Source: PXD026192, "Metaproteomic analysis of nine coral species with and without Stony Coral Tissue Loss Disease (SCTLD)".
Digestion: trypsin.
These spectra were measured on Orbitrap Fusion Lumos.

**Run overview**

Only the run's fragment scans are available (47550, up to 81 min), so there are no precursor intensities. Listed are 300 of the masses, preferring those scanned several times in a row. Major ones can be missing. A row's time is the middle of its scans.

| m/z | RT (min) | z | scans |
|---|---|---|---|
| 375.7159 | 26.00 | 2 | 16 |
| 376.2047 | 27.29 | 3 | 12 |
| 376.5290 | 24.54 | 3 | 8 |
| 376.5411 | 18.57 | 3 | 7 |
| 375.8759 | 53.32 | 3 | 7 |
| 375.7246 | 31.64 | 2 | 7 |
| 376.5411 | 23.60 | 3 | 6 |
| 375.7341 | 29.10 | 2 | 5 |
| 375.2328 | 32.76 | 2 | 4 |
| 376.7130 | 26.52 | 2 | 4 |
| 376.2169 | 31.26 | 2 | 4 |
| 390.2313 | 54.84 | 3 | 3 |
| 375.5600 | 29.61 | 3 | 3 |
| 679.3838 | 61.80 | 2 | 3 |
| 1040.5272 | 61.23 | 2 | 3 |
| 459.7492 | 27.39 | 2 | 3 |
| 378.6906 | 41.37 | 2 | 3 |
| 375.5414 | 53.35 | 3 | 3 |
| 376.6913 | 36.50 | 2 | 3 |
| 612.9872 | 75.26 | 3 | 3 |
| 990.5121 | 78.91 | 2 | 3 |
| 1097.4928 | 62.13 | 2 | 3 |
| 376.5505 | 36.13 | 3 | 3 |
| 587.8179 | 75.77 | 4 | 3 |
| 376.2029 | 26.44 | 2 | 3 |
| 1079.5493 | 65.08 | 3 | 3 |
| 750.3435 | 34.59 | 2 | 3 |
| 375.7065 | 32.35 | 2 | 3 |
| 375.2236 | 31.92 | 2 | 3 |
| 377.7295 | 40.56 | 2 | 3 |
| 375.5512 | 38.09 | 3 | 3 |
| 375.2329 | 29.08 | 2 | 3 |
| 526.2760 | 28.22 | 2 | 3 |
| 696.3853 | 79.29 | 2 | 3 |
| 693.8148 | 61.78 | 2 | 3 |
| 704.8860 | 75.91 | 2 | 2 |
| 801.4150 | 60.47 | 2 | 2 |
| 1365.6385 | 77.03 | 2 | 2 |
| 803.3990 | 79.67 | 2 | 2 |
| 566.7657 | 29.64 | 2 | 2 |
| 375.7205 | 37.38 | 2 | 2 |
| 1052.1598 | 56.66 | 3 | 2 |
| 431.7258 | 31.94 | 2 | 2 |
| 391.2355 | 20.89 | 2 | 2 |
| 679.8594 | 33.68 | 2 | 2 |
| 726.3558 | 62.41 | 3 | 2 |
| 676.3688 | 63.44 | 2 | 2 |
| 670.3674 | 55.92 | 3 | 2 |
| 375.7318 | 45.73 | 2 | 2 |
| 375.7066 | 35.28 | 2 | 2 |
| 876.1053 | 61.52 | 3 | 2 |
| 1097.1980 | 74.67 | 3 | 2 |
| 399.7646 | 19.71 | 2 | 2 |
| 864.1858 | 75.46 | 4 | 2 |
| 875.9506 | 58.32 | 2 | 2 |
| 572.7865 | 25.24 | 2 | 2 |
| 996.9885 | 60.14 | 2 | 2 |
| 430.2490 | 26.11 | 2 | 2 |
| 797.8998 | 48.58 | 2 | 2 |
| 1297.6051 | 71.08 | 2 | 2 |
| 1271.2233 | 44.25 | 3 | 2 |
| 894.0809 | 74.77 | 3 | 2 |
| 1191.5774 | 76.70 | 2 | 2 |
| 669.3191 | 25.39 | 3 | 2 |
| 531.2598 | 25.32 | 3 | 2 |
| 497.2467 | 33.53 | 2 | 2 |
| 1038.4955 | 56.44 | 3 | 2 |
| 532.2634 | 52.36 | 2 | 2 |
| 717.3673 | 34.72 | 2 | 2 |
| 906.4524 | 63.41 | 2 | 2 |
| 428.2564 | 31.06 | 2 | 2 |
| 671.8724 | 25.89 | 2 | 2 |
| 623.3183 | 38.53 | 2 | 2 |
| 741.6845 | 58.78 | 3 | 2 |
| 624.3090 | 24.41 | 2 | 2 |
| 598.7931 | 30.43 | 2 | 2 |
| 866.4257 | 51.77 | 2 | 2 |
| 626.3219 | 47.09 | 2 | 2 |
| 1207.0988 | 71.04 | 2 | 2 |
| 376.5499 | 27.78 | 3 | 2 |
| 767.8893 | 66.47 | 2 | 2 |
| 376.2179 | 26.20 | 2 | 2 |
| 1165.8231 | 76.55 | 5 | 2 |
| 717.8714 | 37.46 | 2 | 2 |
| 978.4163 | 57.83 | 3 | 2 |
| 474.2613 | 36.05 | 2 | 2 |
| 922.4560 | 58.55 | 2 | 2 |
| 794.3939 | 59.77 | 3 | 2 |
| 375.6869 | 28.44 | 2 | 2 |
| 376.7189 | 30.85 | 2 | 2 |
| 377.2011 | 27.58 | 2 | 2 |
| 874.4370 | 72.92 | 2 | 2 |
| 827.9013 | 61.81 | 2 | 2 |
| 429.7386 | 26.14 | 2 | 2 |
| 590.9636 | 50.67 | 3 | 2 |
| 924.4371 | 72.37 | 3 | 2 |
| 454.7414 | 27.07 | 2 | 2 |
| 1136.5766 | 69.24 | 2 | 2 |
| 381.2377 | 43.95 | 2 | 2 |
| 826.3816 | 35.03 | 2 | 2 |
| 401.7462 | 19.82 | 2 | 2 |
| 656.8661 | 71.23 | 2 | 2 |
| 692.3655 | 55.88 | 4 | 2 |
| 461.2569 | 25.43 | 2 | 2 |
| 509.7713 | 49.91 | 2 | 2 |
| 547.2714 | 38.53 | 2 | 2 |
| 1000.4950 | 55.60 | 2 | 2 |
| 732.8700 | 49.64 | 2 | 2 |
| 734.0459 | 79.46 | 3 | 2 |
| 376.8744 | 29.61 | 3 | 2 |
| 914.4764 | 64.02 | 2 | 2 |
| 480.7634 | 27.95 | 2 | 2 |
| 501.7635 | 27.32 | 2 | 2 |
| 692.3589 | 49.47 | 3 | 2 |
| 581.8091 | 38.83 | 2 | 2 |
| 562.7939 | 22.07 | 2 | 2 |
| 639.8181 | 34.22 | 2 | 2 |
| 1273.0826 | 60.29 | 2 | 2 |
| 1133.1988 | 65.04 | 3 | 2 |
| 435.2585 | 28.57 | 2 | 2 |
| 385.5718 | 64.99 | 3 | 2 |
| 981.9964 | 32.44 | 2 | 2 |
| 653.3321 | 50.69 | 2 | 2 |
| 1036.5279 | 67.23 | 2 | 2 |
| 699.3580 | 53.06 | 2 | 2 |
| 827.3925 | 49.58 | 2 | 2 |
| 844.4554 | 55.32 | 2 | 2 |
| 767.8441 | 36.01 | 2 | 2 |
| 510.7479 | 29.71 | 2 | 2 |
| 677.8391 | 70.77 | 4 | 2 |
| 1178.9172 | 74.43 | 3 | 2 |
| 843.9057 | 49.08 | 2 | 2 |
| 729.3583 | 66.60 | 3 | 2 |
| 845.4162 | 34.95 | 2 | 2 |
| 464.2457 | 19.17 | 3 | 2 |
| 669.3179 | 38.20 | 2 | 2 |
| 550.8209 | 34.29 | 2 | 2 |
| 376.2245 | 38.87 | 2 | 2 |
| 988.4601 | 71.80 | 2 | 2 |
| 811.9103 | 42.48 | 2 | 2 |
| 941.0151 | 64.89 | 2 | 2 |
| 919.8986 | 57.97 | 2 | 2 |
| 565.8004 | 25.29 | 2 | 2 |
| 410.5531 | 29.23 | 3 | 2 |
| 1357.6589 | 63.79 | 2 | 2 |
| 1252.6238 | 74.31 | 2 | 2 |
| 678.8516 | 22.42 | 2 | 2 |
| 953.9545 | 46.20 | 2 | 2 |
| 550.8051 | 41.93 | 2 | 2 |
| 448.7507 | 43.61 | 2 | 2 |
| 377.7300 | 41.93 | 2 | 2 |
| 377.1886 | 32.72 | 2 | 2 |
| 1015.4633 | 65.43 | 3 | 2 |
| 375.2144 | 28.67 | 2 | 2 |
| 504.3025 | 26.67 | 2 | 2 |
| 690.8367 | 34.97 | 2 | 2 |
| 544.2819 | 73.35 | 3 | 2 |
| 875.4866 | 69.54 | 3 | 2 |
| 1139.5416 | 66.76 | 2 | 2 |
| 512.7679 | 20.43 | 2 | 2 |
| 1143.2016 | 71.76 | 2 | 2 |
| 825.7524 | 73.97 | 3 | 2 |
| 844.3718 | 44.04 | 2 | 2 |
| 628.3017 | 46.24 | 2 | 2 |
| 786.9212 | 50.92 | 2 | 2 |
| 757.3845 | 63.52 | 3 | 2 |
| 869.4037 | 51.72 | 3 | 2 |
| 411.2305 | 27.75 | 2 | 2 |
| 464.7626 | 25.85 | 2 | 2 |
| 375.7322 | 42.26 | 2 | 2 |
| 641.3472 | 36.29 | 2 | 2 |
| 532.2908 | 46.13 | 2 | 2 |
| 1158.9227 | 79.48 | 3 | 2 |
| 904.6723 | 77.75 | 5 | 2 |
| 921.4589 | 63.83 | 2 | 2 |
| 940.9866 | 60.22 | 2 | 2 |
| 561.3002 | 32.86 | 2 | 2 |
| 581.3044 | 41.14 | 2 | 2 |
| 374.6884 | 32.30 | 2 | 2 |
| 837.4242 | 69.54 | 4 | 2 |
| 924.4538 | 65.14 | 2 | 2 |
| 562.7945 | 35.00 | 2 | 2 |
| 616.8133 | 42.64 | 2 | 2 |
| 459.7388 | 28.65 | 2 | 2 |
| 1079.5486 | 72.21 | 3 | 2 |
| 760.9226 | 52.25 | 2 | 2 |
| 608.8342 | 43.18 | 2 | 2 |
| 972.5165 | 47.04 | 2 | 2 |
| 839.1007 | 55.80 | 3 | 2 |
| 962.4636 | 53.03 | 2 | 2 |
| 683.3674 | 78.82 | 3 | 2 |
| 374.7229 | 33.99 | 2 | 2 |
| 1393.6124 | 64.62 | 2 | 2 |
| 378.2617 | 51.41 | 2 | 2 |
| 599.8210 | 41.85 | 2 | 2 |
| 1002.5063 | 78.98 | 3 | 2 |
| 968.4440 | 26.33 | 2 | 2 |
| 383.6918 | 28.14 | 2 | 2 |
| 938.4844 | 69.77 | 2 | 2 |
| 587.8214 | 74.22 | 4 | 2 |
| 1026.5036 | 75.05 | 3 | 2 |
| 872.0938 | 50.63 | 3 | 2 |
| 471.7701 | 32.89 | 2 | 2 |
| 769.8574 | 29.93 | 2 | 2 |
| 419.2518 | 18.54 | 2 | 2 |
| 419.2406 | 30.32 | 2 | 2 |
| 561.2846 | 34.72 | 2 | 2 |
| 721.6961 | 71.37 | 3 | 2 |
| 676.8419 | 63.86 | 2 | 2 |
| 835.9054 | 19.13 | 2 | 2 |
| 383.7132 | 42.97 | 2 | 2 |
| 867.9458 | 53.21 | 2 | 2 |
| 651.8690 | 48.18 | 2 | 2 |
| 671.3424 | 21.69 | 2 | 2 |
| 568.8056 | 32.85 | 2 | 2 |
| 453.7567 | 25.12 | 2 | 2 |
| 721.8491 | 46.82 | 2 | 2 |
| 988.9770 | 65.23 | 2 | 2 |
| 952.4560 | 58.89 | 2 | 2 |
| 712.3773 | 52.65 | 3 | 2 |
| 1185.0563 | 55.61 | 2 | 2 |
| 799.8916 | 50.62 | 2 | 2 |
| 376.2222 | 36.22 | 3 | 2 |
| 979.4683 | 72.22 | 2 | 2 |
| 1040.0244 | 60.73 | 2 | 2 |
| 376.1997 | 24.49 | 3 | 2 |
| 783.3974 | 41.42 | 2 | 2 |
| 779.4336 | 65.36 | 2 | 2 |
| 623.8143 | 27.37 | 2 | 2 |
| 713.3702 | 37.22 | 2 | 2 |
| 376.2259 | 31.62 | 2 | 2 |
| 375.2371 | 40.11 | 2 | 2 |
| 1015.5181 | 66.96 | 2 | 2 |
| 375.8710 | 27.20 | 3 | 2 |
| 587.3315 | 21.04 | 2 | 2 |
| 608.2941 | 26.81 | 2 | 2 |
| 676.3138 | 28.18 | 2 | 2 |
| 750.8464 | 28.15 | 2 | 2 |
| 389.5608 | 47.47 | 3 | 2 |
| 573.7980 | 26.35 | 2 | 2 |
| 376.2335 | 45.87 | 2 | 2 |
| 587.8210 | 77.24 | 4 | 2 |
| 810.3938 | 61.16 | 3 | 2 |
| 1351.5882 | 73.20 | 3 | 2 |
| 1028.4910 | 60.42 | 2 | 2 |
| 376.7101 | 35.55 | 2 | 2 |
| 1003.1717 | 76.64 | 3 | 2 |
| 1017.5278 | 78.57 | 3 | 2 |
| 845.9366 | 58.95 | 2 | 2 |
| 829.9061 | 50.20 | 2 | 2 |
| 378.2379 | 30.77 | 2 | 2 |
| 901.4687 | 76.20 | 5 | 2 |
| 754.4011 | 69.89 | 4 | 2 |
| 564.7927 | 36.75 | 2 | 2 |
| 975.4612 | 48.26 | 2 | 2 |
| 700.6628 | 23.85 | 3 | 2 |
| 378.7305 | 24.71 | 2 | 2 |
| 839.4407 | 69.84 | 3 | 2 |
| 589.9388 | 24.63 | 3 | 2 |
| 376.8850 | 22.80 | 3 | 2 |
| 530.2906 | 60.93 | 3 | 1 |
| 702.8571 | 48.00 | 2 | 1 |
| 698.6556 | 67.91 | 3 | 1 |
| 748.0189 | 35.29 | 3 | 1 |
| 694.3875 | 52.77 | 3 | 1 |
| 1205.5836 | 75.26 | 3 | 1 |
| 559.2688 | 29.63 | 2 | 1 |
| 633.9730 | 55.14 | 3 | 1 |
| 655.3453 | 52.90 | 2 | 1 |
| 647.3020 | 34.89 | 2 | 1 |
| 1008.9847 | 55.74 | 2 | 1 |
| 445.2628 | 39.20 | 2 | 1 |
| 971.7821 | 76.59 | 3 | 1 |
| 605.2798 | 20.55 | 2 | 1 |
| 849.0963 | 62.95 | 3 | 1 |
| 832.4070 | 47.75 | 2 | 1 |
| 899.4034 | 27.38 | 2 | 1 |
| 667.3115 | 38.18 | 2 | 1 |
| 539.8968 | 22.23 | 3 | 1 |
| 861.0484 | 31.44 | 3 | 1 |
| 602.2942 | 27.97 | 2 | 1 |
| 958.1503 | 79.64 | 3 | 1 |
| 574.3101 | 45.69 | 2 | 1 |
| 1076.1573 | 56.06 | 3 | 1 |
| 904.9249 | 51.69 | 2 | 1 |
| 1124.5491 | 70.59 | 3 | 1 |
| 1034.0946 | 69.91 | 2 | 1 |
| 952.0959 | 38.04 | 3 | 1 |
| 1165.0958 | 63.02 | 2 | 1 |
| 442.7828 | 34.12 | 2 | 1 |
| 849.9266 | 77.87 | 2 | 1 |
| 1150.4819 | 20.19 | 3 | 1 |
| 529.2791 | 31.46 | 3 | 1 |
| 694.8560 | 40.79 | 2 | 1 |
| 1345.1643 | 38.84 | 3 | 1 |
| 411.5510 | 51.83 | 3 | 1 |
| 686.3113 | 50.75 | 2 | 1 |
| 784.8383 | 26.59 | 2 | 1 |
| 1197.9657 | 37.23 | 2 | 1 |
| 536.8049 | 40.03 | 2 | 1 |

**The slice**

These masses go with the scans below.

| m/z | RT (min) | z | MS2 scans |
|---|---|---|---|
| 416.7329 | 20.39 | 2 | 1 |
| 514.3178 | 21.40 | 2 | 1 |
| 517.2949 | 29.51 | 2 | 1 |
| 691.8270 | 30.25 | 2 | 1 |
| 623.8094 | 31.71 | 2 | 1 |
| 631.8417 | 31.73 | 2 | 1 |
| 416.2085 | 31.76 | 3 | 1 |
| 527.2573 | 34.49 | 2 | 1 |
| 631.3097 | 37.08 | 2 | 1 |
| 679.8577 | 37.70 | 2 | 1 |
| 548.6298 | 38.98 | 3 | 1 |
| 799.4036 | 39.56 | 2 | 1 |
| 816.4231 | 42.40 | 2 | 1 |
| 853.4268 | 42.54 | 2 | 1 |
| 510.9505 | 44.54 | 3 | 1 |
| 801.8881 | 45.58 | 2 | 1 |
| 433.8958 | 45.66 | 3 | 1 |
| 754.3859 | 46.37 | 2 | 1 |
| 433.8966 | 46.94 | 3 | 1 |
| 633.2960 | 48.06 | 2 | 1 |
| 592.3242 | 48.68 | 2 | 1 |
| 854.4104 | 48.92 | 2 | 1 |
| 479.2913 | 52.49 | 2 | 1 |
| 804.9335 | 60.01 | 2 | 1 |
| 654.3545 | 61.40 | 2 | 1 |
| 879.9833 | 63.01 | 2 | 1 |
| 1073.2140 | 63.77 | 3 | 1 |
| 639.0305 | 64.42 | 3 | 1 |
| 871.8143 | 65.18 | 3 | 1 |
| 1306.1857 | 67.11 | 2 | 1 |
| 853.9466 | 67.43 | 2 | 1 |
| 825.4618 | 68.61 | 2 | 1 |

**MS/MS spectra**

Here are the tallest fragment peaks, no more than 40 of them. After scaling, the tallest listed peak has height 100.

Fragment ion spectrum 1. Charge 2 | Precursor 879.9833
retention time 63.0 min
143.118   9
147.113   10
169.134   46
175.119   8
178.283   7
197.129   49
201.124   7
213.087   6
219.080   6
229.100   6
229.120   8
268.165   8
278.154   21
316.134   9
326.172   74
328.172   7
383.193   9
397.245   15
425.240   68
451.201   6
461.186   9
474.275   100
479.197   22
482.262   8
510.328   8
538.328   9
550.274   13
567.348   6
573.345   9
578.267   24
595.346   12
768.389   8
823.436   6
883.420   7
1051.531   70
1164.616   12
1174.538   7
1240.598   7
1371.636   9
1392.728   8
Peak annotations: [(147.113, "y1"), (278.154, "y2"), (474.275, "y4"), (573.345, "y5"), (1051.531, "y9"), (1164.616, "y10"), (1392.728, "y12"), (268.165, "b3"), (595.346, "b6"), (143.118, "a2"), (567.348, "a6"), (316.134, "int(PM(+15.99)A)"), (326.172, "int(PVE)"), (328.172, "int(PVM)"), (425.240, "int(PVEV)"), (479.197, "int(PM(+15.99)AY)"), (538.328, "int(PVEVI)"), (578.267, "int(PM(+15.99)AYV)")]
First choice: GIPVEVIPM(+15.99)AYVPVMK [secure]

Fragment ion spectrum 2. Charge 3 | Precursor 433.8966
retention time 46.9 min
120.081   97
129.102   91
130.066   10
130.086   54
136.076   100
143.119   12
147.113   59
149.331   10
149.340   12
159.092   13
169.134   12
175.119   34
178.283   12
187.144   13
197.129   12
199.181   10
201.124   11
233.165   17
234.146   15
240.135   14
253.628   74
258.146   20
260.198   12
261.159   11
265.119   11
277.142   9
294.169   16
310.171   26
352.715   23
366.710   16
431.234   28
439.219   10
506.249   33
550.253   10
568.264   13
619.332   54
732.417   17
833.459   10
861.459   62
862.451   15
Peak annotations: no assignments
First choice: unidentified

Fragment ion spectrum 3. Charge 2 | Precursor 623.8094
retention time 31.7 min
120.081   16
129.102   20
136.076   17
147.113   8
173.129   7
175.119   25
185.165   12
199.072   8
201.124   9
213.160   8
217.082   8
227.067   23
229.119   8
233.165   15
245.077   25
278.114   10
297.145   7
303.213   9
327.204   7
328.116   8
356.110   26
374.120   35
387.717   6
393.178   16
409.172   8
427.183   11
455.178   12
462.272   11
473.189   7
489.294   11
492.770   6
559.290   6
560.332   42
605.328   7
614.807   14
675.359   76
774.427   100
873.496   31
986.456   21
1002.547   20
Peak annotations: [(175.119, "y1"), (303.213, "y2"), (489.294, "y3"), (560.332, "y4"), (675.359, "y5"), (774.427, "y6"), (387.717, "y6(2+)"), (873.496, "y7"), (1002.547, "y8"), (559.290, "y9(2+)"), (245.077, "b2"), (374.120, "b3"), (473.189, "b4"), (492.770, "y8-H2O(2+)"), (227.067, "b2-H2O"), (356.110, "b3-H2O"), (455.178, "b4-H2O"), (217.082, "a2"), (614.807, "parent-H2O(2+)"), (201.124, "int(EV-CO)"), (229.119, "int(EV)")]
First choice: EDEVVDAWKR [secure]

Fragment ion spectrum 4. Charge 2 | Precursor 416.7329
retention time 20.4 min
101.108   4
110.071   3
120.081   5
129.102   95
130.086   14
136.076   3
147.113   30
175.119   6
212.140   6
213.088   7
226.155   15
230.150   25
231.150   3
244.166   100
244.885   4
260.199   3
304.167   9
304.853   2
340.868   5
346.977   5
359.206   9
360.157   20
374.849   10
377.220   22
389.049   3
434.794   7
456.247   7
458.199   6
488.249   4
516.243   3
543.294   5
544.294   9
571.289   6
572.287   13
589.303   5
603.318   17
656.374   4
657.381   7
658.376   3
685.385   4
Peak annotations: [(147.113, "y1"), (244.166, "y2"), (456.247, "y4"), (603.318, "y5"), (230.150, "b2"), (377.220, "b3"), (589.303, "b5"), (129.102, "y1-H2O"), (130.086, "y1-NH3"), (226.155, "y2-H2O"), (212.140, "b2-H2O"), (359.206, "b3-H2O"), (571.289, "b5-H2O"), (213.088, "int(PN(+0.98))"), (360.157, "int(FPN(+0.98))"), (488.249, "int(KFPN(+0.98))"), (101.108, "Imm-K"), (120.081, "Imm-F")]
First choice: TKFPN(+0.98)PK [probable]

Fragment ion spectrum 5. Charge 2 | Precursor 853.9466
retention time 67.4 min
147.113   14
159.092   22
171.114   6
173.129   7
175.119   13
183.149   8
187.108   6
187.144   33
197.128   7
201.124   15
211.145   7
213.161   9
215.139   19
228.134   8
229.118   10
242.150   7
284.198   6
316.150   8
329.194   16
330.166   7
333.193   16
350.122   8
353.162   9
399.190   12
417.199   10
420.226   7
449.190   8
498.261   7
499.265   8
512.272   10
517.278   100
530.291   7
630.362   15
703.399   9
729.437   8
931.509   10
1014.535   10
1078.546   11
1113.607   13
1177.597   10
Peak annotations: [(147.113, "y1"), (333.193, "y2"), (420.226, "y3"), (517.278, "y4"), (630.362, "y5"), (729.437, "y6"), (931.509, "y8"), (1078.546, "y9"), (215.139, "b2"), (330.166, "b3"), (417.199, "b4"), (499.265, "y4-H2O"), (197.128, "b2-H2O"), (399.190, "b4-H2O"), (512.272, "b5-H2O"), (187.144, "a2"), (173.129, "int(SL-CO)"), (183.149, "int(IP-CO)"), (201.124, "int(SL)"), (211.145, "int(IP)"), (213.161, "int(LV)"), (229.118, "int(LD)"), (316.150, "int(LDS)"), (350.122, "int(M(+15.99)AM)"), (449.190, "int(VM(+15.99)AM)"), (159.092, "Imm-W")]
First choice: TLDSLVM(+15.99)AMVIPSWK [probable]

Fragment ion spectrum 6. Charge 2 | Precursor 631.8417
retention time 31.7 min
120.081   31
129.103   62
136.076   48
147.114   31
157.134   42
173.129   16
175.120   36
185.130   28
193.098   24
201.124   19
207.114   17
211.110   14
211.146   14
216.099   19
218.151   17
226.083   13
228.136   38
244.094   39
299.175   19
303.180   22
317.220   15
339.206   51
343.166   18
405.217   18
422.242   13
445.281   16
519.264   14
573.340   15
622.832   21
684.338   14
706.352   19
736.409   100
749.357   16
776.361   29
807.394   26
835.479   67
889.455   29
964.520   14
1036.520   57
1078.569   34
Peak annotations: [(147.114, "y1"), (218.151, "y2"), (317.220, "y3"), (445.281, "y4"), (573.340, "y5"), (736.409, "y6"), (835.479, "y7"), (964.520, "y8"), (1078.569, "y9"), (185.130, "b2"), (299.175, "b3"), (129.103, "y1-H2O"), (201.124, "y2-NH3"), (157.134, "a2"), (622.832, "parent-H2O(2+)"), (216.099, "int(NE-CO)"), (226.083, "int(NE-H2O)"), (228.136, "int(QV)"), (244.094, "int(NE)"), (343.166, "int(NEV)"), (519.264, "int(VYQQ)"), (136.076, "Imm-Y")]
First choice: LANEVYQQVAK [secure]

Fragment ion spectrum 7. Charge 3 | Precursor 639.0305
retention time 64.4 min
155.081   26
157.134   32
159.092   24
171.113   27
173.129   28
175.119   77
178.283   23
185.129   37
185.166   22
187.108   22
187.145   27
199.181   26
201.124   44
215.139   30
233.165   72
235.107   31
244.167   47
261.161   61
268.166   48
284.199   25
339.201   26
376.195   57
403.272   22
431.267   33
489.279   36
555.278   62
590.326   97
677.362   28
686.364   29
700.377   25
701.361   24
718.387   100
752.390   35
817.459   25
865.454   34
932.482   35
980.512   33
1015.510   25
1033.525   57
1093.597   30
Peak annotations: no assignments
First choice: unassigned

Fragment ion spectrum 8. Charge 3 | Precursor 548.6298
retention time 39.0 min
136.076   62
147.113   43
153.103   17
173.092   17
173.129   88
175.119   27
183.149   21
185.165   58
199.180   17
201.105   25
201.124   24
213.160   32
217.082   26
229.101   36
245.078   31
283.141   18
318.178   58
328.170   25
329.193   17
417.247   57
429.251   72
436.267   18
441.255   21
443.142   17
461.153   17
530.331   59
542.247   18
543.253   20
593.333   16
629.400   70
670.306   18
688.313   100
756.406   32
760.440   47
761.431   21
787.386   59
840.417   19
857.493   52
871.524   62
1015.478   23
Peak annotations: no assignments
First choice: no confident match

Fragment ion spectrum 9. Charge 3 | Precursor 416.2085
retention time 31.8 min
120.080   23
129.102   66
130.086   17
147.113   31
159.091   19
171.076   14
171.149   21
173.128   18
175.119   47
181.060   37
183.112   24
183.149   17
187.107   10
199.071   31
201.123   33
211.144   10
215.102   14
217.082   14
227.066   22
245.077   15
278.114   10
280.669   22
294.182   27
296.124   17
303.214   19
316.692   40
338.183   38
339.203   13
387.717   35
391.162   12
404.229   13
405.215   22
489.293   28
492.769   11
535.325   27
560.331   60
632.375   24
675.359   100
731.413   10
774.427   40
The same neutral mass as scan 3, at another charge and at about the same time. Shared peaks include that scan's b2, y1, y2, y3, y4, y5, y6 and y6(2+).
Peak annotations: [(175.119, "y1"), (303.214, "y2"), (489.293, "y3"), (560.331, "y4"), (280.669, "y4(2+)"), (675.359, "y5"), (338.183, "y5(2+)"), (774.427, "y6"), (387.717, "y6(2+)"), (245.077, "b2"), (492.769, "y8-H2O(2+)"), (227.066, "b2-H2O"), (217.082, "a2"), (187.107, "int(VD-CO)"), (215.102, "int(VD)"), (159.091, "Imm-W")]
First choice: EDEVVDAWKR [secure]

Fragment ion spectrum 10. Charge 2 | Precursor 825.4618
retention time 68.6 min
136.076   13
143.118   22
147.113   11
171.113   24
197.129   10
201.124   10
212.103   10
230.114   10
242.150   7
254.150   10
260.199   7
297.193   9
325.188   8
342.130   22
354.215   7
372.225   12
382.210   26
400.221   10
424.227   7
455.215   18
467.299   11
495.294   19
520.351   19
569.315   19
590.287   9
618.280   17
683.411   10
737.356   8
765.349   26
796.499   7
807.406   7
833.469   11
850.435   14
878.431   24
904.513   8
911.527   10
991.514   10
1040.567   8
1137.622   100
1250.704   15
Peak annotations: [(147.113, "y1"), (260.199, "y2"), (520.351, "y4"), (683.411, "y5"), (796.499, "y6"), (911.527, "y7"), (1040.567, "y8"), (1137.622, "y9"), (569.315, "y9(2+)"), (1250.704, "y10"), (171.113, "b2"), (242.150, "b3"), (400.221, "b5"), (382.210, "b5-H2O"), (495.294, "b6-H2O"), (143.118, "a2"), (372.225, "a5"), (212.103, "int(AGT-H2O)"), (230.114, "int(AGT)"), (342.130, "int(PED)"), (424.227, "int(LYF)"), (455.215, "int(LPED)"), (618.280, "int(PEDLY)"), (765.349, "int(PEDLYF)"), (136.076, "Imm-Y")]
First choice: GLAGTLPEDLYFLIK [secure]

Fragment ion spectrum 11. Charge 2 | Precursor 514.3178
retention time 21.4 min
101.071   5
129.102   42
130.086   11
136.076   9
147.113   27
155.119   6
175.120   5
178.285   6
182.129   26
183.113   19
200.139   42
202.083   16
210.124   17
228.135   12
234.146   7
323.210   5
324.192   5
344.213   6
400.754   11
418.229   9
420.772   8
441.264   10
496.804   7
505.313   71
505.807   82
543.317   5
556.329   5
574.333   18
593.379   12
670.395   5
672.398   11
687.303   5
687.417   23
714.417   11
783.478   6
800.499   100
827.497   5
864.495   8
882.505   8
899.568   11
Peak annotations: [(147.113, "y1"), (234.146, "y2"), (418.229, "y4"), (574.333, "y5"), (687.417, "y6"), (344.213, "y6(2+)"), (800.499, "y7"), (400.754, "y7(2+)"), (899.568, "y8"), (228.135, "b2"), (441.264, "b8(2+)"), (129.102, "y1-H2O"), (130.086, "y1-NH3"), (556.329, "y5-H2O"), (670.395, "y6-NH3"), (783.478, "y7-NH3"), (210.124, "b2-H2O"), (323.210, "b3-H2O"), (324.192, "b3-NH3"), (593.379, "b5-NH3"), (864.495, "b8-NH3"), (101.071, "a1"), (200.139, "a2"), (505.313, "parent-H2O(2+)"), (505.807, "parent-NH3(2+)")]
First choice: QVLLRPSSK [secure]

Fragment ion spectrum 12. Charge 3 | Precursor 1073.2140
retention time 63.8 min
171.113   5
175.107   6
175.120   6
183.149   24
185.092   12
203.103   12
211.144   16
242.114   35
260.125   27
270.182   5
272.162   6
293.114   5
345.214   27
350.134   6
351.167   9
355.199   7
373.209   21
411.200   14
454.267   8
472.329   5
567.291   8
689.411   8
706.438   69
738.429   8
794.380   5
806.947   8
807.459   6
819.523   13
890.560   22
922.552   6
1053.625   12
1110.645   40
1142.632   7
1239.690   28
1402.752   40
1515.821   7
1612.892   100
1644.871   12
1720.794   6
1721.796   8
Peak annotations: [(175.120, "y1"), (472.329, "y4"), (706.438, "y6"), (819.523, "y7"), (203.103, "b2"), (260.125, "b3"), (373.209, "b4"), (689.411, "y6-NH3"), (345.214, "y6-NH3(2+)"), (185.092, "b2-H2O"), (242.114, "b3-H2O"), (355.199, "b4-H2O"), (454.267, "b5-H2O"), (175.107, "a2"), (270.182, "int(GIV)"), (272.162, "int(TGI)"), (350.134, "int(YEG)")]
First choice: TTGIVM(+15.99)DSGDGVSHTVPIYEGYTLPHAILR selected as M+2 [uncertain]

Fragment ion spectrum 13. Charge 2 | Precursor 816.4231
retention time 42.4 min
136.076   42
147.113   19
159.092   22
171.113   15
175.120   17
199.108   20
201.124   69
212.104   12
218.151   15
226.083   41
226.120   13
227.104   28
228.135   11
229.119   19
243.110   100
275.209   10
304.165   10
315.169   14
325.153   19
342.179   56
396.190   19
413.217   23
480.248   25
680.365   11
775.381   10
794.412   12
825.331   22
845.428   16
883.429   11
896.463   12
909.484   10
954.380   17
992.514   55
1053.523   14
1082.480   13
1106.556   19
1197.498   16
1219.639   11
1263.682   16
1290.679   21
Peak annotations: no assignments
First choice: no reliable match

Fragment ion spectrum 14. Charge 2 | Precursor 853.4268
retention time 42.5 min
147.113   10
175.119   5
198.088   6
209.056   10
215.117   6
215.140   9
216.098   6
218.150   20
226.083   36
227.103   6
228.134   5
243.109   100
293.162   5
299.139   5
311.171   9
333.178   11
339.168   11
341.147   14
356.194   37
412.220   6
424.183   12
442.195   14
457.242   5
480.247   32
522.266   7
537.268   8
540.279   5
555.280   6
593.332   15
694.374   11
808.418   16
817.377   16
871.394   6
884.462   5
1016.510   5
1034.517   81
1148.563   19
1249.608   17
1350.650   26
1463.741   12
Peak annotations: [(147.113, "y1"), (218.150, "y2"), (333.178, "y3"), (480.247, "y4"), (593.332, "y5"), (694.374, "y6"), (808.418, "y7"), (1034.517, "y9"), (1148.563, "y10"), (1249.608, "y11"), (1350.650, "y12"), (1463.741, "y13"), (243.109, "b2"), (356.194, "b3"), (457.242, "b4"), (1016.510, "y9-H2O"), (226.083, "b2-NH3"), (339.168, "b3-NH3"), (540.279, "b5-H2O"), (215.117, "a2"), (198.088, "int(TN-H2O)"), (215.140, "int(LT)"), (216.098, "int(TN)"), (227.103, "int(PE)"), (341.147, "int(NPE)"), (442.195, "int(TNPE)"), (555.280, "int(PENTI)")]
First choice: NQLTTNPENTIFDAK [secure]

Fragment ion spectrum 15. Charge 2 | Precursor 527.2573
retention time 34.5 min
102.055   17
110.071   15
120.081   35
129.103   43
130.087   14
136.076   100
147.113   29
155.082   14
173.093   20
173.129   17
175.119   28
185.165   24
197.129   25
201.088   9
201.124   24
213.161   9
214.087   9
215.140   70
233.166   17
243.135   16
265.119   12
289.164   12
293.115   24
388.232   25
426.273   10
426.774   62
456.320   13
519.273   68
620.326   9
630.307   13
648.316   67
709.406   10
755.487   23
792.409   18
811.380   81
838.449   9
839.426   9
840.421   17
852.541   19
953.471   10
Peak annotations: [(175.119, "y1"), (289.164, "y2"), (388.232, "y3"), (519.273, "y4"), (648.316, "y5"), (811.380, "y6"), (243.135, "b2"), (630.307, "y5-H2O"), (102.055, "a1"), (215.140, "a2"), (265.119, "int(YE-CO)"), (293.115, "int(YE)"), (136.076, "Imm-Y")]
First choice: ELYEMVNR [secure]

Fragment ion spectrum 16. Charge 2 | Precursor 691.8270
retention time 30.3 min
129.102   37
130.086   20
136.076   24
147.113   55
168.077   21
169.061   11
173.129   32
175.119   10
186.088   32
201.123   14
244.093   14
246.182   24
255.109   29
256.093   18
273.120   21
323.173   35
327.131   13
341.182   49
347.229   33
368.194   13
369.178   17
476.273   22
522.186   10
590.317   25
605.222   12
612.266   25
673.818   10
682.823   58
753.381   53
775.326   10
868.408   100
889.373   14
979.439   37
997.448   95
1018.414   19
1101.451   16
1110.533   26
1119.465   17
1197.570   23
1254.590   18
Peak annotations: no assignments
First choice: no confident match

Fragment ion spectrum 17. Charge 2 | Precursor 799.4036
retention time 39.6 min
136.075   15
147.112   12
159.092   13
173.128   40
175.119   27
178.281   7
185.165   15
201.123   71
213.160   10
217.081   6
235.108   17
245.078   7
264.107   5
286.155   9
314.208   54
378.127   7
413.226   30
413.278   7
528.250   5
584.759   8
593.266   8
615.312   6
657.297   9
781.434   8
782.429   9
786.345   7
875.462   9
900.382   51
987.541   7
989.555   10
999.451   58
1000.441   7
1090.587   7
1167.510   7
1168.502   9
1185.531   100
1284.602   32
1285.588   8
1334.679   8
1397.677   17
Peak annotations: [(175.119, "y1"), (413.226, "y3"), (528.250, "y4"), (657.297, "y5"), (786.345, "y6"), (900.382, "y7"), (999.451, "y8"), (1185.531, "y9"), (593.266, "y9(2+)"), (1284.602, "y10"), (1397.677, "y11"), (201.123, "b2"), (314.208, "b3"), (413.278, "b4"), (1167.510, "y9-H2O"), (1168.502, "y9-NH3"), (584.759, "y9-NH3(2+)"), (173.128, "a2"), (185.165, "int(VL-CO)"), (213.160, "int(VL)"), (217.081, "int(ED-CO)"), (245.078, "int(ED)"), (286.155, "int(VW)"), (159.092, "Imm-W")]
First choice: TVLVWVNEEDHTR [secure]

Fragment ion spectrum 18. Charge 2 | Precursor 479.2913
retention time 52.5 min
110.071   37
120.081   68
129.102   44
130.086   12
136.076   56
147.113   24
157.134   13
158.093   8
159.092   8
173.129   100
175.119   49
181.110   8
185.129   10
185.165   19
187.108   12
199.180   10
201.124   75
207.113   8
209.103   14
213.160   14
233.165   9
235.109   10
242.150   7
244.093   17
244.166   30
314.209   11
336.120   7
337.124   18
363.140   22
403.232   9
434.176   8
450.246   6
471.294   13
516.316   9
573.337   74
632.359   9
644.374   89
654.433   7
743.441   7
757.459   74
Peak annotations: [(175.119, "y1"), (403.232, "y3"), (516.316, "y4"), (573.337, "y5"), (644.374, "y6"), (757.459, "y7"), (201.124, "b2"), (314.209, "b3"), (158.093, "y1-NH3"), (173.129, "a2"), (157.134, "int(LA-CO)"), (185.129, "int(LA)"), (242.150, "int(LAG)")]
First choice: SLLAGLLN(+0.98)R [secure]

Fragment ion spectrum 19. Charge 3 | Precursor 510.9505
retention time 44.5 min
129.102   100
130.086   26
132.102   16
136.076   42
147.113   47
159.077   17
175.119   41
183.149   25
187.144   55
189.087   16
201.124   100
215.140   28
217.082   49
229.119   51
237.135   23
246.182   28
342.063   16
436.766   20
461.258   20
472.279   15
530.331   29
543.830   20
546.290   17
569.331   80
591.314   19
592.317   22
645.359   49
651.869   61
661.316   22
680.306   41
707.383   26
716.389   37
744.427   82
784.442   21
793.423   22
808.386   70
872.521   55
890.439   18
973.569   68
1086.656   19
Peak annotations: no assignments
First choice: no confident match

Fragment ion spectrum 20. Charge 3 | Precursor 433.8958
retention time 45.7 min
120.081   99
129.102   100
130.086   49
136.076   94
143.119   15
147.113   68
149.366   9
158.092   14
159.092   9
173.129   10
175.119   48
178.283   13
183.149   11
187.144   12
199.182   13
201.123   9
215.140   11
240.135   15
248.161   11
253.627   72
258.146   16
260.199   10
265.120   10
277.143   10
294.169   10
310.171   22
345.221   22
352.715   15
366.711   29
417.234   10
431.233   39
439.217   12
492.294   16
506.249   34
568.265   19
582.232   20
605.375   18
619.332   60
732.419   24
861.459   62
Peak annotations: no assignments
First choice: unknown

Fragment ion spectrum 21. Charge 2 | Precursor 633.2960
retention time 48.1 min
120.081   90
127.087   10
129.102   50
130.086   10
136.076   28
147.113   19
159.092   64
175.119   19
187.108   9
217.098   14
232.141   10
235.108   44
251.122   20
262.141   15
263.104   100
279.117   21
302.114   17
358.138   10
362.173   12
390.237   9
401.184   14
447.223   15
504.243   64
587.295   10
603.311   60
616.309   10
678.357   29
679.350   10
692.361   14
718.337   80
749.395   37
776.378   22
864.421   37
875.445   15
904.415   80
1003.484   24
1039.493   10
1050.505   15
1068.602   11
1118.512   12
Peak annotations: [(147.113, "y1"), (262.141, "y2"), (447.223, "y4"), (504.243, "y5"), (603.311, "y6"), (718.337, "y7"), (904.415, "y8"), (1003.484, "y9"), (1118.512, "y10"), (263.104, "b2"), (362.173, "b3"), (129.102, "y1-H2O"), (130.086, "y1-NH3"), (235.108, "a2"), (302.114, "int(WD)"), (358.138, "int(GGQD)"), (401.184, "int(N(+0.98)VW)"), (120.081, "Imm-F"), (159.092, "Imm-W")]
First choice: FN(+0.98)VWDVGGQDK [secure]

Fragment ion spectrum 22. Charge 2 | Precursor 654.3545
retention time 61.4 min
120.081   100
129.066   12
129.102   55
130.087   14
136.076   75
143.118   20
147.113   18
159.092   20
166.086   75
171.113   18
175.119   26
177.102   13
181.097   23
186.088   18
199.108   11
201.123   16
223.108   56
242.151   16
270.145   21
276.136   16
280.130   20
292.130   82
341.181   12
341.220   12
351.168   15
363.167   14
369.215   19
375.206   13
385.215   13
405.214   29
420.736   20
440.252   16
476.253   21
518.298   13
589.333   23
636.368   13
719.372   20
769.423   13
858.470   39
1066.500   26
Peak annotations: [(166.086, "y1"), (223.108, "y2"), (280.130, "y3"), (351.168, "y4"), (719.372, "y8"), (292.130, "b2"), (405.214, "b3"), (518.298, "b4"), (589.333, "b5"), (858.470, "b8"), (769.423, "b7-H2O"), (129.066, "int(AG)"), (143.118, "int(AV-CO)"), (171.113, "int(AV)"), (181.097, "int(PT-H2O)"), (186.088, "int(AGG)"), (199.108, "int(PT)"), (242.151, "int(QI)"), (270.145, "int(APT)"), (341.181, "int(APTA)"), (369.215, "int(PTAV)"), (440.252, "int(PTAVA)"), (120.081, "Imm-F"), (136.076, "Imm-Y")]
First choice: YQILAPTAVAGGF [secure]

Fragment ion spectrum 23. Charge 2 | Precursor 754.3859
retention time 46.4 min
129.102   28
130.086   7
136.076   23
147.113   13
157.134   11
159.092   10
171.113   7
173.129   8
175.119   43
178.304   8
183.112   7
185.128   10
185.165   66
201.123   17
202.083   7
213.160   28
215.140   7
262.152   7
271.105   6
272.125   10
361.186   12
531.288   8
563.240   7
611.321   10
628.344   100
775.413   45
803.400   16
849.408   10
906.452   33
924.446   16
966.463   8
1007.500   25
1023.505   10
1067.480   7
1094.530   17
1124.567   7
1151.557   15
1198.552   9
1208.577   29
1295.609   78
Peak annotations: [(175.119, "y1"), (361.186, "y3"), (531.288, "y5"), (628.344, "y6"), (775.413, "y7"), (906.452, "y8"), (1007.500, "y9"), (1094.530, "y10"), (1151.557, "y11"), (1208.577, "y12"), (1295.609, "y13"), (213.160, "b2"), (611.321, "y6-NH3"), (185.165, "a2"), (157.134, "int(IA-CO)"), (171.113, "int(GI)"), (173.129, "int(LS-CO)"), (183.112, "int(LS-H2O)"), (185.128, "int(IA)"), (201.123, "int(LS)"), (202.083, "int(SGG)")]
First choice: VLSGGSTMFPGIADR [secure]

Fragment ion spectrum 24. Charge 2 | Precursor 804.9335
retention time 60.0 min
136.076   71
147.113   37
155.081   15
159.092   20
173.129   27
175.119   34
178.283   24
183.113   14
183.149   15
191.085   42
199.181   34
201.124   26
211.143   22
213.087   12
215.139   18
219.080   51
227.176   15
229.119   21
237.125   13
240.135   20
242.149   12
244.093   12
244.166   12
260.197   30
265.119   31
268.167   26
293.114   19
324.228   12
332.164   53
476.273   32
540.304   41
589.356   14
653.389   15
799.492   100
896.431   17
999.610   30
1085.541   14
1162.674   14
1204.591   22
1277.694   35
Peak annotations: [(147.113, "y1"), (260.197, "y2"), (476.273, "y4"), (589.356, "y5"), (799.492, "y7"), (999.610, "y9"), (1162.674, "y10"), (1277.694, "y11"), (219.080, "b2"), (332.164, "b3"), (155.081, "b2-CH4SO"), (268.167, "b3-CH4SO"), (191.085, "a2"), (173.129, "int(SI-CO)"), (183.113, "int(SI-H2O)"), (183.149, "int(IP-CO)"), (199.181, "int(LI-CO)"), (201.124, "int(SI)"), (211.143, "int(IP)"), (215.139, "int(IT)"), (227.176, "int(LI)"), (229.119, "int(ID)"), (324.228, "int(IPL)"), (540.304, "int(PLITD)"), (653.389, "int(PLITDI)"), (136.076, "Imm-Y")]
First choice: M(+15.99)AIDYSIPLITDIK [secure]

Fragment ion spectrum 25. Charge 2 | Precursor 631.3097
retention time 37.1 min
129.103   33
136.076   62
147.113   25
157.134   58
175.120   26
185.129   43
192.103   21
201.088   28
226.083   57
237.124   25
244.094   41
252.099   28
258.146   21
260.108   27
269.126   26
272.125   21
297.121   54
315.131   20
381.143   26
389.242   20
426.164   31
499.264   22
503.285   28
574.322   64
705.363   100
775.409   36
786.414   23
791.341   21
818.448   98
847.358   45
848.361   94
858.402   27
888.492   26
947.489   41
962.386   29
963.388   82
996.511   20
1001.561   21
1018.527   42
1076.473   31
Peak annotations: [(147.113, "y1"), (858.402, "y7"), (129.103, "y1-H2O"), (272.125, "b3-H2O"), (136.076, "Imm-Y")]
First choice: STTINFAYDTK selected as M+1 [uncertain]

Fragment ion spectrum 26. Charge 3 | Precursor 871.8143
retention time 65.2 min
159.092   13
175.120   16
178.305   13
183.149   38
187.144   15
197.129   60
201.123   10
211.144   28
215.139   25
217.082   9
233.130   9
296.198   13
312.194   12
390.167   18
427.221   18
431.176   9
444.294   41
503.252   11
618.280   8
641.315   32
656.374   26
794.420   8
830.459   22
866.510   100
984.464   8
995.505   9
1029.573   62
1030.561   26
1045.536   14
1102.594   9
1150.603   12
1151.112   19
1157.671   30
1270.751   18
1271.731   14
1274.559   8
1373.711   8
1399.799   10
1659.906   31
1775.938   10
Peak annotations: no assignments
First choice: unidentified

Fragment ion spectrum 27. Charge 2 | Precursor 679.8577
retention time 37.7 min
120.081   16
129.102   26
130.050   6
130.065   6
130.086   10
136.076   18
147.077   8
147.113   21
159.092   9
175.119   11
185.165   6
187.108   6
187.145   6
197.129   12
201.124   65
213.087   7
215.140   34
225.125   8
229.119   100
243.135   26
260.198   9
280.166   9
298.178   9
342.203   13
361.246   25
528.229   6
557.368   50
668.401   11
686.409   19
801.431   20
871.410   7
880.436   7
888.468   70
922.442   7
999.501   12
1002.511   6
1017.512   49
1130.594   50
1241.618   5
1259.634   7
Peak annotations: no assignments
First choice: unidentified

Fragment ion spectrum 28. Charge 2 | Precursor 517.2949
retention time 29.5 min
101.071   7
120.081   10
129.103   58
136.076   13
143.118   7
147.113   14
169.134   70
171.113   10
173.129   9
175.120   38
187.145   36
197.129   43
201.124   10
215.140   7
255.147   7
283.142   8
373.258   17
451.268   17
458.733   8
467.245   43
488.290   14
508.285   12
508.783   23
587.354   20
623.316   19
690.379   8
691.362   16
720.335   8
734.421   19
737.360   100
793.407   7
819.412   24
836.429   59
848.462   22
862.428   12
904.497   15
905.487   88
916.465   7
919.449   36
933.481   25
Peak annotations: [(175.120, "y1"), (373.258, "y3"), (488.290, "y4"), (587.354, "y5"), (734.421, "y6"), (848.462, "y7"), (905.487, "y8"), (283.142, "b3-NH3"), (508.285, "parent-H2O(2+)"), (508.783, "parent-NH3(2+)"), (120.081, "Imm-F")]
First choice: KGNFVN(+0.98)VVR [secure]

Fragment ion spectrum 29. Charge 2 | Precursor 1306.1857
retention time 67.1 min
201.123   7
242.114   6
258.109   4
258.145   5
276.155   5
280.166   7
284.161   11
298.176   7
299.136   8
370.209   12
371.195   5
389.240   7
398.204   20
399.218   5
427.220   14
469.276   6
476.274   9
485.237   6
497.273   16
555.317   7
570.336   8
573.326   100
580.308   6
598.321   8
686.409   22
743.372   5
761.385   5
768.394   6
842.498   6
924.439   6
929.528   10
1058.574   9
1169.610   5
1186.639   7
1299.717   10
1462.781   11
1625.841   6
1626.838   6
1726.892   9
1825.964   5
Peak annotations: no assignments
First choice: none found

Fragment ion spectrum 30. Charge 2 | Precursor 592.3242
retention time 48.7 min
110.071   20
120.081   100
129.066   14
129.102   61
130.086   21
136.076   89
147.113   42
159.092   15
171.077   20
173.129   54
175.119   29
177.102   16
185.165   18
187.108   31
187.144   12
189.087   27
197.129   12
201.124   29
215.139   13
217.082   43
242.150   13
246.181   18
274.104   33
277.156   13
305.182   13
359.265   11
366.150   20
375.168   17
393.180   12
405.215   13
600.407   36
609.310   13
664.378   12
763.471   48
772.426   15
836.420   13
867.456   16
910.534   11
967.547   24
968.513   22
Peak annotations: [(147.113, "y1"), (246.181, "y2"), (359.265, "y3"), (600.407, "y6"), (763.471, "y7"), (910.534, "y8"), (217.082, "b2"), (274.104, "b3"), (129.102, "y1-H2O"), (130.086, "y1-NH3"), (189.087, "a2"), (129.066, "int(GA)"), (242.150, "int(GAL)"), (405.215, "int(YGAL)"), (120.081, "Imm-F"), (136.076, "Imm-Y")]
First choice: TDGFYGALIVK [secure]

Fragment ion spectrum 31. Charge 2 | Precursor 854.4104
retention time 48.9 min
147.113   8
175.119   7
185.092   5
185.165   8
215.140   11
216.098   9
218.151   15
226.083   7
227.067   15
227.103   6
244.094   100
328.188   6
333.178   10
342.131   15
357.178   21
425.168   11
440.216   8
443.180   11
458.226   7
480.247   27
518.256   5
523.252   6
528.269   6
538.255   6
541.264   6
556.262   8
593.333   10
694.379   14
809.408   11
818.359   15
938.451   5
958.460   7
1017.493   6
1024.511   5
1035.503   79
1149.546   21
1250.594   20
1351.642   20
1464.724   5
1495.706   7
Relative to scan 14, this peptide measures about 1.97 Da heavier. Shared peaks include that scan's y1, y2, y3, y4, y5 and y6.
Peak annotations: [(147.113, "y1"), (218.151, "y2"), (333.178, "y3"), (480.247, "y4"), (593.333, "y5"), (694.379, "y6"), (809.408, "y7"), (938.451, "y8"), (1035.503, "y9"), (518.256, "y9(2+)"), (1149.546, "y10"), (1250.594, "y11"), (1351.642, "y12"), (1464.724, "y13"), (244.094, "b2"), (357.178, "b3"), (458.226, "b4"), (1017.493, "y9-H2O"), (226.083, "b2-H2O"), (227.067, "b2-NH3"), (440.216, "b4-H2O"), (541.264, "b5-H2O"), (216.098, "a2"), (215.140, "int(LT)"), (227.103, "int(PE)"), (342.131, "int(PEN(+0.98))"), (443.180, "int(PEN(+0.98)T)"), (556.262, "int(PEN(+0.98)TI)")]
First choice: N(+0.98)QLTTNPEN(+0.98)TIFDAK [probable]

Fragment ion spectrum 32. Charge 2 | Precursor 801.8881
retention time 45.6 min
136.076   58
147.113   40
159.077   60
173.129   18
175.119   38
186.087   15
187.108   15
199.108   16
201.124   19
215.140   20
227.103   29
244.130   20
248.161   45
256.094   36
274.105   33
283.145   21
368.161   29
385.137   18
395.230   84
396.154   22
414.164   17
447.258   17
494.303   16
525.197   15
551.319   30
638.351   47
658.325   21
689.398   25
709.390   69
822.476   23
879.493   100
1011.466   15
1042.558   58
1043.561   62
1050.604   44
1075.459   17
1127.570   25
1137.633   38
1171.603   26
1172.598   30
Peak annotations: [(147.113, "y1"), (248.161, "y2"), (395.230, "y3"), (494.303, "y4"), (551.319, "y5"), (638.351, "y6"), (709.390, "y7"), (822.476, "y8"), (879.493, "y9"), (1042.558, "y10"), (1171.603, "y11"), (159.077, "b2"), (274.105, "b3"), (256.094, "b3-H2O"), (414.164, "b5-H2O"), (244.130, "int(SGV)"), (136.076, "Imm-Y"), (1043.561, "y10 M+1"), (1172.598, "y11 M+1")]
First choice: SAN(+0.98)GTEYGLASGVFTK [secure]

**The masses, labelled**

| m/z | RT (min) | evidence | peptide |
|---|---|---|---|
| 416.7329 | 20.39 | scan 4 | TKFPN(+0.98)PK |
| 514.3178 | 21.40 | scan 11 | QVLLRPSSK |
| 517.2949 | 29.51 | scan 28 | KGNFVN(+0.98)VVR |
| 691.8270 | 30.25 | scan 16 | unassigned |
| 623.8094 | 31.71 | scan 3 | EDEVVDAWKR |
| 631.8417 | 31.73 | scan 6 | LANEVYQQVAK |
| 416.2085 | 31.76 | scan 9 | EDEVVDAWKR |
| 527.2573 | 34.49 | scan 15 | ELYEMVNR |
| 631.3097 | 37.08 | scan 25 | STTINFAYDTK selected as M+1 (uncertain) |
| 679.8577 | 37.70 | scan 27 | unassigned |
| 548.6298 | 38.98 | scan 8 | unassigned |
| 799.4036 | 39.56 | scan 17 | TVLVWVNEEDHTR |
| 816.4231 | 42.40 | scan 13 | unassigned |
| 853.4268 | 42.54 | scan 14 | NQLTTNPENTIFDAK |
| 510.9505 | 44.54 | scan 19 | unassigned |
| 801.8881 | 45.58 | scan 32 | SAN(+0.98)GTEYGLASGVFTK |
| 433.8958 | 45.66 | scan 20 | unassigned |
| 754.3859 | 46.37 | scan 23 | VLSGGSTMFPGIADR |
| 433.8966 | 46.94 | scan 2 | unassigned |
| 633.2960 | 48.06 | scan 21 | FN(+0.98)VWDVGGQDK |
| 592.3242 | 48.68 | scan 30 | TDGFYGALIVK |
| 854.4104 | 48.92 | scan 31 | N(+0.98)QLTTNPEN(+0.98)TIFDAK |
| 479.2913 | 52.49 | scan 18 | SLLAGLLN(+0.98)R |
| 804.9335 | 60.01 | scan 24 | M(+15.99)AIDYSIPLITDIK |
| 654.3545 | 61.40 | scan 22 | YQILAPTAVAGGF |
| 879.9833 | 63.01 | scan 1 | GIPVEVIPM(+15.99)AYVPVMK |
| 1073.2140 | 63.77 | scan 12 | TTGIVM(+15.99)DSGDGVSHTVPIYEGYTLPHAILR selected as M+2 (uncertain) |
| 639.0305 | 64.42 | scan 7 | unassigned |
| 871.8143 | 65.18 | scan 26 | unassigned |
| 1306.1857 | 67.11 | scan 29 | unassigned |
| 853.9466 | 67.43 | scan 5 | TLDSLVM(+15.99)AMVIPSWK |
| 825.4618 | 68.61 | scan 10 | GLAGTLPEDLYFLIK |